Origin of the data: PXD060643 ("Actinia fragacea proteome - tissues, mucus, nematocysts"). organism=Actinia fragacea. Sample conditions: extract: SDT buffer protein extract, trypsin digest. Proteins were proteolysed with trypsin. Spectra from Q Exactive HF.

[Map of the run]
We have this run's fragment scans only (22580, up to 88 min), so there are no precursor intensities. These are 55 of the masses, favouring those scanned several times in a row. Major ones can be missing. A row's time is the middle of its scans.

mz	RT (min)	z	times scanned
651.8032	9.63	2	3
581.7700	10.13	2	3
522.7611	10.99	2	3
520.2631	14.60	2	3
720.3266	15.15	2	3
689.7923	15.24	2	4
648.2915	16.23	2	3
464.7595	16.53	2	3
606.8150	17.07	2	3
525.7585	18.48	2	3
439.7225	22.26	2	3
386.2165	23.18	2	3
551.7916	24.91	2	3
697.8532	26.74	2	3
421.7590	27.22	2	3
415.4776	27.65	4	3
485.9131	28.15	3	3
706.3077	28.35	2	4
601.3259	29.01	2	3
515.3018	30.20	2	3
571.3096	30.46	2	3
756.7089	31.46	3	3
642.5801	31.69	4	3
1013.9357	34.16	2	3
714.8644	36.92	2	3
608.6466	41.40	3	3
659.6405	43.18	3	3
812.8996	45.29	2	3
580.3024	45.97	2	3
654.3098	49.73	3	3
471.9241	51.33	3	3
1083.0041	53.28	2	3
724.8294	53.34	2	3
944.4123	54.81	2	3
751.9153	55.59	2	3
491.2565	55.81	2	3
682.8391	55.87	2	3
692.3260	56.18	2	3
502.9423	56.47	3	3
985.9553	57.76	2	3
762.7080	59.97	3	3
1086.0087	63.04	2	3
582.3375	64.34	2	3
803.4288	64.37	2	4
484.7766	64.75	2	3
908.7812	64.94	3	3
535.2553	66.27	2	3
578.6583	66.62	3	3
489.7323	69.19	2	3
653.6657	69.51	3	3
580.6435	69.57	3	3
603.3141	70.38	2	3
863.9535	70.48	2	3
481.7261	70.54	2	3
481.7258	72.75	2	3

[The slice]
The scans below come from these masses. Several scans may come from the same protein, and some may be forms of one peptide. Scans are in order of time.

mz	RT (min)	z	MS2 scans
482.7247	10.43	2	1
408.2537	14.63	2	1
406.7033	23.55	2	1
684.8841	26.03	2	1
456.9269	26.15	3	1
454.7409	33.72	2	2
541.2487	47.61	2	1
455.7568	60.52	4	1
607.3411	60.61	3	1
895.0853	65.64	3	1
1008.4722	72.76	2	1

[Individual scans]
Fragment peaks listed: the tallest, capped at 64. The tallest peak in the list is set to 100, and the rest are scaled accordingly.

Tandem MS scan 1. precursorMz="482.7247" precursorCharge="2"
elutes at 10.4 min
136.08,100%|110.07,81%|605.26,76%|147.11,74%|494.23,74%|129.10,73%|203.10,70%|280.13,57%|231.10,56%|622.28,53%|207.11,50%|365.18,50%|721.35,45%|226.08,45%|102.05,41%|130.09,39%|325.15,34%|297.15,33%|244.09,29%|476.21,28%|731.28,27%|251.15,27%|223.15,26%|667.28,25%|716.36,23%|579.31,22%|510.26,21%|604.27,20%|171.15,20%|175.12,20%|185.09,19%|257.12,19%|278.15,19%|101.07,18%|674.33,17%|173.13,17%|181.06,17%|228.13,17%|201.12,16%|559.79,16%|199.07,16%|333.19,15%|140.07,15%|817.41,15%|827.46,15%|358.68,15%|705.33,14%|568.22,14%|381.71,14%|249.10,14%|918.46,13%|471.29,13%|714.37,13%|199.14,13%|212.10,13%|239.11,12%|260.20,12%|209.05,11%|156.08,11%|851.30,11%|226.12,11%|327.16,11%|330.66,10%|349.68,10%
Identified fragments: 147.11 is y1 +K, 278.15 is y2 +M, 365.18 is y3 +S, 494.23 is y4 +E, 622.28 is y5 +Q, 721.35 is y6 +V, 244.09 is b2 +EN, 129.10 is y1-H2O, 130.09 is y1-NH3, 476.21 is y4-H2O, 604.27 is y5-H2O, 605.26 is y5-NH3, 226.08 is b2-H2O, 325.15 is b3-H2O, 102.05 is a1, 101.07 is immonium Q
Likeliest peptide: ENVQESMK (confidence 99%)

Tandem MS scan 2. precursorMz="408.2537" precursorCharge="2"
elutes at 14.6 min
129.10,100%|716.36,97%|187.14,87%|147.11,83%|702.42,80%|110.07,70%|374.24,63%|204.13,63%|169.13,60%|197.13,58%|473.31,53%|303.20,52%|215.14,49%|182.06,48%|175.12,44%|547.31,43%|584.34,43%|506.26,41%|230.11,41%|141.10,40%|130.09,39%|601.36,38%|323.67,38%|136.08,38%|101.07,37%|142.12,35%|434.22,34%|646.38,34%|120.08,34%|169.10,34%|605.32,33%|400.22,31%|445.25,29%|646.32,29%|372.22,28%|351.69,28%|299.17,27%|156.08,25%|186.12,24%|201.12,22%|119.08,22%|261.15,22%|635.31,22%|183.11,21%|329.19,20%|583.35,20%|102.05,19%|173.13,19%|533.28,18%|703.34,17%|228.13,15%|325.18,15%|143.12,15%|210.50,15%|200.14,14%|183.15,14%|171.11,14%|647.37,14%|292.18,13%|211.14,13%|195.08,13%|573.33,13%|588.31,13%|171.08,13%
Identified fragments: 147.11 is y1 +K, 204.13 is y2 +G, 303.20 is y3 +V, 374.24 is y4 +A, 473.31 is y5 +V, 601.36 is y6 +Q, 702.42 is y7 +T, 215.14 is b2 +IT, 129.10 is y1-H2O, 130.09 is y1-NH3, 186.12 is y2-H2O, 584.34 is y6-NH3, 197.13 is b2-H2O, 325.18 is b3-H2O, 187.14 is a2, 228.13 is int AVG, 299.17 is int QVA, 400.22 is int TQVA, 101.07 is immonium Q
Likeliest peptide: ITQVAVGK (confidence 99%)

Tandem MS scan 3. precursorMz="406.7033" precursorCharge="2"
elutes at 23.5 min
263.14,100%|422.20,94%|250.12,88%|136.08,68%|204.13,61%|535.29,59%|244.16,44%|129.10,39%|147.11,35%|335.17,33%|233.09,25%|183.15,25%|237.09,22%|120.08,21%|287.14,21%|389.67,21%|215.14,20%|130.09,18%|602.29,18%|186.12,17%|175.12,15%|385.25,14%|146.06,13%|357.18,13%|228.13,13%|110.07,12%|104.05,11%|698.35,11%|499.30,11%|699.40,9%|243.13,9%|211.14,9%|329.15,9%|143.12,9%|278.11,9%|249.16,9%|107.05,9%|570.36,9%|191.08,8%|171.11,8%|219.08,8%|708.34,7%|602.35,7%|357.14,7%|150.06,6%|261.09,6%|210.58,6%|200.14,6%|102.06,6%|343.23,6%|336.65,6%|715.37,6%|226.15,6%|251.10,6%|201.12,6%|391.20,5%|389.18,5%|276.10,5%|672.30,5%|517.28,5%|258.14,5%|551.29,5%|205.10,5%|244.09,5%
Identified fragments: 147.11 is y1 +K, 204.13 is y2 +G, 335.17 is y3 +M, 422.20 is y4 +S, 535.29 is y5 +L, 698.35 is y6 +Y, 278.11 is b2 +NY, 391.20 is b3 +L, 129.10 is y1-H2O, 130.09 is y1-NH3, 186.12 is y2-H2O, 517.28 is y5-H2O, 261.09 is b2-NH3, 250.12 is a2, 201.12 is int LS, 219.08 is int SM, 276.10 is int SMG, 389.18 is int LSMG, 104.05 is immonium M, 136.08 is immonium Y
Likeliest peptide: NYLSMGK (confidence 99%)

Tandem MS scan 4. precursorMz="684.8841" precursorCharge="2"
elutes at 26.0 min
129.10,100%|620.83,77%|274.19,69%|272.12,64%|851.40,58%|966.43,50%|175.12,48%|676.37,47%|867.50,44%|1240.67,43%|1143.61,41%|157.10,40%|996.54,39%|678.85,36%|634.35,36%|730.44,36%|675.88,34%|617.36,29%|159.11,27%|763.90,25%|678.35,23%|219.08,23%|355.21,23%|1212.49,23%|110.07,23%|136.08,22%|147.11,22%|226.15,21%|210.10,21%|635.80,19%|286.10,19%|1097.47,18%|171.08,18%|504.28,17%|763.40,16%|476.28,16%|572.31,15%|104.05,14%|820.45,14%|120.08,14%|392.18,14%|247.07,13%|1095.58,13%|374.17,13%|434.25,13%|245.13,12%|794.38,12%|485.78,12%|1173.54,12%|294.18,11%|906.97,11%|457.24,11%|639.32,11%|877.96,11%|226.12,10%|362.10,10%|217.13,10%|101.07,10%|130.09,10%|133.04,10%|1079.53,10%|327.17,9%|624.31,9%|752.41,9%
Identified fragments: 175.12 is y1 +R, 274.19 is y2 +V, 504.28 is y4 +TE, 617.36 is y5 +I, 730.44 is y6 +I, 867.50 is y7 +H, 434.25 is y7++, 996.54 is y8 +E, 1143.61 is y9 +F, 572.31 is y9++, 1240.67 is y10 +P, 620.83 is y10++, 226.15 is b2 +KP, 639.32 is b5 +FEH, 752.41 is b6 +I, 1095.58 is b9 +ITE, 355.21 is b3-H2O, 675.88 is parent-H2O++, 676.37 is parent-NH3++, 217.13 is int PF-CO, 245.13 is int PF, 374.17 is int PFE, 624.31 is int PFEHI, 110.07 is immonium H, 120.08 is immonium F
Likeliest peptide: KPFEHIITEVR (confidence 99%)

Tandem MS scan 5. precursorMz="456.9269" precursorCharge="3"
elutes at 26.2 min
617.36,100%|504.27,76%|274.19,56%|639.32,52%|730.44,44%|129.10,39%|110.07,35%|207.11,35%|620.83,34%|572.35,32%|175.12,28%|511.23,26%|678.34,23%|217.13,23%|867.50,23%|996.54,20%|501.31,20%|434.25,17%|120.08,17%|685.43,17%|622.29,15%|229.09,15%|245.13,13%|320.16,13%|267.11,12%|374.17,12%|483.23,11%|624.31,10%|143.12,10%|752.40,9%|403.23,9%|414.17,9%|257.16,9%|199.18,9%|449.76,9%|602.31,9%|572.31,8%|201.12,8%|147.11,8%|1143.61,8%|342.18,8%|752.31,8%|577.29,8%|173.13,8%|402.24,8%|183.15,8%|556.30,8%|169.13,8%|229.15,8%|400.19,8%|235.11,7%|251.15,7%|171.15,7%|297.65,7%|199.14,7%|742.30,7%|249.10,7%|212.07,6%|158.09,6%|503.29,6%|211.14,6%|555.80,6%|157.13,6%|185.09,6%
Same neutral mass as scan 4, at another charge and at about the same time. Recurring here: that scan's y5, y6, y7, y7++, y8, y9, y9++ and y10++.
Identified fragments: 175.12 is y1 +R, 274.19 is y2 +V, 403.23 is y3 +E, 504.27 is y4 +T, 617.36 is y5 +I, 730.44 is y6 +I, 867.50 is y7 +H, 434.25 is y7++, 996.54 is y8 +E, 1143.61 is y9 +F, 572.31 is y9++, 620.83 is y10++ +P, 639.32 is b5, 320.16 is b5++, 752.40 is b6 +I, 158.09 is y1-NH3, 257.16 is y2-NH3, 622.29 is b5-NH3, 217.13 is int PF-CO, 245.13 is int PF, 249.10 is int EH-H2O, 251.15 is int HI, 267.11 is int EH, 374.17 is int PFE, 414.17 is int FEH, 511.23 is int PFEH, 624.31 is int PFEHI, 110.07 is immonium H, 120.08 is immonium F
Likeliest peptide: KPFEHIITEVR (confidence 99%)

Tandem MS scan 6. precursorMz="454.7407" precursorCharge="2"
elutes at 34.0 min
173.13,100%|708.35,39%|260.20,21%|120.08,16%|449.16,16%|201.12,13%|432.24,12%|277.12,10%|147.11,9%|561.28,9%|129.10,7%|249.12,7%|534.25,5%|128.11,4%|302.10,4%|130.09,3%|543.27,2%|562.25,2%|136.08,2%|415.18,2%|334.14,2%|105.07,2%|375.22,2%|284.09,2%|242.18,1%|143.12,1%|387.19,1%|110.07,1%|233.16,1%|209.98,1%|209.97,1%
Identified fragments: 147.11 is y1 +K, 260.20 is y2 +I, 375.22 is y3 +D, 432.24 is y4 +G, 561.28 is y5 +E, 708.35 is y6 +F, 201.12 is b2 +SI, 534.25 is b5 +FEG, 129.10 is y1-H2O, 130.09 is y1-NH3, 242.18 is y2-H2O, 543.27 is y5-H2O, 173.13 is a2, 249.12 is int FE-CO, 277.12 is int FE, 284.09 is int EGD-H2O, 302.10 is int EGD, 334.14 is int FEG, 415.18 is int EGDI, 449.16 is int FEGD, 120.08 is immonium F
Likeliest peptide: SIFEGDIK (confidence 99%)

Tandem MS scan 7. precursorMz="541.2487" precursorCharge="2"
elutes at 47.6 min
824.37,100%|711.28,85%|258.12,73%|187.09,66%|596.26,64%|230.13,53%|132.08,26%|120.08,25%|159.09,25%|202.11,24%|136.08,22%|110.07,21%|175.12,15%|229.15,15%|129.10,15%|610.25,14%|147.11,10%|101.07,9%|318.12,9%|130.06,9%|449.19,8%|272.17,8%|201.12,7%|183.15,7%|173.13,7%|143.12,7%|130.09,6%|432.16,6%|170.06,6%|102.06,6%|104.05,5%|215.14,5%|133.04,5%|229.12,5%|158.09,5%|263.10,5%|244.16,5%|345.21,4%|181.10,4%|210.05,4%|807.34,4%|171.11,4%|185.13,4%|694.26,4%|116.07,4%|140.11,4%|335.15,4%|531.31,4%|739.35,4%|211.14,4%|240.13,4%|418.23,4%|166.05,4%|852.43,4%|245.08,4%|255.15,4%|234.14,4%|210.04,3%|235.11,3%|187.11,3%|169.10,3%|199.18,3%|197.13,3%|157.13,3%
Identified fragments: 175.12 is y1 +R, 335.15 is y2 +C[Carbamidomethyl], 449.19 is y3 +N, 596.26 is y4 +F, 711.28 is y5 +D, 824.37 is y6 +I, 258.12 is b2 +AW, 158.09 is y1-NH3, 318.12 is y2-NH3, 432.16 is y3-NH3, 694.26 is y5-NH3, 807.34 is y6-NH3, 230.13 is a2, 201.12 is int ID-CO, 229.12 is int ID, 235.11 is int DF-CO, 263.10 is int DF, 120.08 is immonium F, 133.04 is immonium C(cam), 159.09 is immonium W
Likeliest peptide: AWIDFNC[Carbamidomethyl]R (confidence 99%)

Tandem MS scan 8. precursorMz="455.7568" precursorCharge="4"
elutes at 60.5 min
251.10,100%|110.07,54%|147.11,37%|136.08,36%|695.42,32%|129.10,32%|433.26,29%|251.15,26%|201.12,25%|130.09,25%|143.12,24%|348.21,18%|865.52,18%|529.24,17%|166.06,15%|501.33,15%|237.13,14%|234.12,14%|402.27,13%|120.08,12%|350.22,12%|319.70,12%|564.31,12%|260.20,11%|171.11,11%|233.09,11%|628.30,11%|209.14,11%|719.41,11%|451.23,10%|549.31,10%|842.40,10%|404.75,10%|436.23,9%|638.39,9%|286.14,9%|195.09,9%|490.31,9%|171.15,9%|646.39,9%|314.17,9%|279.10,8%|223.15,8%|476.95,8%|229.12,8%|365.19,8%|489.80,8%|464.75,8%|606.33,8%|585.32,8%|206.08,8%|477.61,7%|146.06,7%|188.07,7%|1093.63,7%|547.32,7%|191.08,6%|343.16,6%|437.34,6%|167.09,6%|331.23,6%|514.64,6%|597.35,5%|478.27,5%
Identified fragments: 147.11 is y1 +K, 260.20 is y2 +L, 331.23 is y3 +A, 402.27 is y4 +A, 501.33 is y5 +V, 638.39 is y6 +H, 319.70 is y6++, 695.42 is y7 +G, 348.21 is y7++, 404.75 is y8++ +L, 865.52 is y9 +G, 433.26 is y9++, 489.80 is y10++ +L, 1093.63 is y11 +D, 547.32 is y11++, 646.39 is y13++ +VV, 476.95 is y14+++ +H, 514.64 is y15+++ +I, 279.10 is b2 +DY, 529.24 is b4 +IH, 628.30 is b5 +V, 842.40 is b7 +VD, 129.10 is y1-H2O, 130.09 is y1-NH3, 251.10 is a2, 143.12 is int LG-CO, 167.09 is int GH-CO, 171.11 is int LG, 195.09 is int GH, 201.12 is int DL-CO, 209.14 is int HV-CO, 223.15 is int IH-CO, 229.12 is int DL, 237.13 is int HV, 251.15 is int IH, 286.14 is int DLG, 314.17 is int VVD, 350.22 is int IHV, 365.19 is int GLGH, 451.23 is int HVVD, 110.07 is immonium H, 136.08 is immonium Y, 490.31 is y10++ isotope
Likeliest peptide: DYIHVVDLGLGHVAALK (confidence 99%)

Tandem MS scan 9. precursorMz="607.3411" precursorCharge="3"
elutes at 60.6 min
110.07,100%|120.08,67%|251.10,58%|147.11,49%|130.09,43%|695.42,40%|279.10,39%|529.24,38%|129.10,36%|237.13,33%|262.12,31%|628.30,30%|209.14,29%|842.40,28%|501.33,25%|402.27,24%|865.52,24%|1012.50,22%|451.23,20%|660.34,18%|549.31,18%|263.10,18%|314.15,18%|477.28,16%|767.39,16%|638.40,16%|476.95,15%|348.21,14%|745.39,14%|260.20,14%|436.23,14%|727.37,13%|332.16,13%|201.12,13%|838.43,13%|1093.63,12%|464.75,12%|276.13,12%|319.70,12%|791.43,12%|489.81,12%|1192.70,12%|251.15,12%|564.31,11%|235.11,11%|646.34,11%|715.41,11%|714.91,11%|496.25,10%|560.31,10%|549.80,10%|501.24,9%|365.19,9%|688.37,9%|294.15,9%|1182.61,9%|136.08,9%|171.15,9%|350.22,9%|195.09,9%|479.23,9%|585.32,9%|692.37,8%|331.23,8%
Same neutral mass as scan 8, at another charge and at about the same time. Recurring here: that scan's y6, y6++, y7, y7++, y9, y10++, y11 and y14+++.
Identified fragments: 147.11 is y1 +K, 260.20 is y2 +L, 331.23 is y3 +A, 402.27 is y4 +A, 501.33 is y5 +V, 638.40 is y6 +H, 319.70 is y6++, 695.42 is y7 +G, 348.21 is y7++, 865.52 is y9 +GL, 489.81 is y10++ +L, 1093.63 is y11 +D, 1192.70 is y12 +V, 714.91 is y14++ +HV, 476.95 is y14+++, 279.10 is b2 +DY, 529.24 is b4 +IH, 628.30 is b5 +V, 727.37 is b6 +V, 842.40 is b7 +D, 1012.50 is b9 +LG, 1182.61 is b11 +LG, 660.34 is b12++ +H, 745.39 is b14++ +VA, 129.10 is y1-H2O, 130.09 is y1-NH3, 251.10 is a2, 501.24 is a4, 195.09 is int GH, 209.14 is int HV-CO, 237.13 is int HV, 251.15 is int IH, 294.15 is int GHV, 350.22 is int IHV, 365.19 is int GLGH, 451.23 is int HVVD, 110.07 is immonium H, 136.08 is immonium Y, 477.28 is y14+++ isotope, 715.41 is y14++ isotope
Likeliest peptide: DYIHVVDLGLGHVAALK (confidence 99%)

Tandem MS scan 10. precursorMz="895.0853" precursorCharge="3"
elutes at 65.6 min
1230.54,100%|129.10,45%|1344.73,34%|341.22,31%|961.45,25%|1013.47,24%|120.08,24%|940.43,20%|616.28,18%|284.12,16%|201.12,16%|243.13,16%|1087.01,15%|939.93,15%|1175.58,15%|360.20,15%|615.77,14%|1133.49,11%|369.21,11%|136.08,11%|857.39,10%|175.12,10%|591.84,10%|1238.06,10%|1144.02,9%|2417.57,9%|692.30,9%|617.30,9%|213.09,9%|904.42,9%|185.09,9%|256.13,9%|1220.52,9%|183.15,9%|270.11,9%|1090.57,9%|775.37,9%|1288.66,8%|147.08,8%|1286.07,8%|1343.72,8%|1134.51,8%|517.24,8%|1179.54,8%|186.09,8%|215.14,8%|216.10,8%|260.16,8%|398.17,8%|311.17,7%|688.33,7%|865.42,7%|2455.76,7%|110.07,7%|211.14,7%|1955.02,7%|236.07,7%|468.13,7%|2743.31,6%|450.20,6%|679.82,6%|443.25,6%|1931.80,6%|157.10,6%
Identified fragments: 175.12 is y1 +R, 360.20 is y3 +NA, 617.30 is y6 +AAD, 688.33 is y7 +A, 775.37 is y8 +S, 961.45 is y9 +W, 1133.49 is y11 +GD, 1230.54 is y12 +P, 615.77 is y12++, 679.82 is y13++ +K, 904.42 is y17++, 939.93 is y18++ +A, 1013.47 is y19++ +F, 1087.01 is y20++ +F, 1144.02 is y21++ +N, 1179.54 is y22++ +A, 857.39 is y24+++ +PD, 211.14 is b2 +LP, 183.15 is a2, 270.11 is int PGD, 284.12 is int PDA, 398.17 is int PDAN, 450.20 is int TSNF, 692.30 is int PDANFF, 120.08 is immonium F, 616.28 is y12++ isotope, 940.43 is y18++ isotope
Likeliest peptide: LPDANFFATSNFKPGDWSAAADNAR (confidence 99%)

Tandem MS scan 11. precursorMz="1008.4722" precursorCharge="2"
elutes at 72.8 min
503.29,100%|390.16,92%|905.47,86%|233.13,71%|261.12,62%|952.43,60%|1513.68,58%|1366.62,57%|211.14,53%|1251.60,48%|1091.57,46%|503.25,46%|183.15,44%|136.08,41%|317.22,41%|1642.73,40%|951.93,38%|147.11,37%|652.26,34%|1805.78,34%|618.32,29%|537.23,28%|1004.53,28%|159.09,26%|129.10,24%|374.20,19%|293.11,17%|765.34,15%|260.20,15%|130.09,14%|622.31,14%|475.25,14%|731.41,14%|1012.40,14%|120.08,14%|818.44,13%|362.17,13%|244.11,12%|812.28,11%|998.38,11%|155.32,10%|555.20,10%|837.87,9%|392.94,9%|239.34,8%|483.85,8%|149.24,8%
Identified fragments: 147.11 is y1 +K, 260.20 is y2 +I, 317.22 is y3 +G, 503.29 is y4 +W, 618.32 is y5 +D, 731.41 is y6 +L, 818.44 is y7 +S, 905.47 is y8 +S, 1004.53 is y9 +V, 1091.57 is y10 +S, 1251.60 is y11 +C[Carbamidomethyl], 1366.62 is y12 +D, 1513.68 is y13 +F, 1642.73 is y14 +E, 1805.78 is y15 +Y, 951.93 is y16++ +P, 211.14 is b2 +IP, 374.20 is b3 +Y, 503.25 is b4 +E, 765.34 is b6 +FD, 1012.40 is b8 +C[Carbamidomethyl]S, 129.10 is y1-H2O, 130.09 is y1-NH3, 183.15 is a2, 475.25 is a4, 233.13 is int PY-CO, 244.11 is int WG, 261.12 is int PY, 293.11 is int YE, 390.16 is int PYE, 537.23 is int PYEF, 652.26 is int PYEFD, 812.28 is int PYEFDC[Carbamidomethyl], 120.08 is immonium F, 136.08 is immonium Y, 159.09 is immonium W, 952.43 is y16++ isotope
Likeliest peptide: IPYEFDC[Carbamidomethyl]SVSSLDWGIK (confidence 99%)

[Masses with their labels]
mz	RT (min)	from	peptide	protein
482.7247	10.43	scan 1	ENVQESMK	Metalloendopeptidase (A0A6P8IRY5)
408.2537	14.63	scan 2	ITQVAVGK	UDP-glucose 4-epimerase (A0A6P8H534)
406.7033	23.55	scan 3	NYLSMGK	Metalloendopeptidase (A0A6P8IRY5)
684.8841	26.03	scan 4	KPFEHIITEVR	Enoyl-CoA hydratase, mitochondrial (A0A6P8IBE5)
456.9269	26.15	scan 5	KPFEHIITEVR	Enoyl-CoA hydratase, mitochondrial (A0A6P8IBE5)
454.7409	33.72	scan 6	SIFEGDIK	Metalloendopeptidase (A0A6P8IRY5)
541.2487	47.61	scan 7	AWIDFNC[Carbamidomethyl]R	Metalloendopeptidase (A0A6P8IRY5)
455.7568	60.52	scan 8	DYIHVVDLGLGHVAALK	UDP-glucose 4-epimerase (A0A6P8H534)
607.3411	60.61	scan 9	DYIHVVDLGLGHVAALK	UDP-glucose 4-epimerase (A0A6P8H534)
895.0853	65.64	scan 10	LPDANFFATSNFKPGDWSAAADNAR	Metalloendopeptidase (A0A6P8IRY5)
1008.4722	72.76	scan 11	IPYEFDC[Carbamidomethyl]SVSSLDWGIK	Metalloendopeptidase (A0A6P8IRY5)

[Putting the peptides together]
- Scans 1, 3, 6, 7, 10 and 11: 6 peptides of Metalloendopeptidase (LOC116303691, A0A6P8IRY5, Actinia tenebrosa). These scans cover residues 37-44, 80-96, 143-149, 185-192, 408-415 and 447-471 of its 590 residues.
- Scans 2, 8 and 9: 2 peptides of UDP-glucose 4-epimerase (LOC116288782, A0A6P8H534, Actinia tenebrosa). These scans cover residues 212-219 and 240-256 of its 345 residues.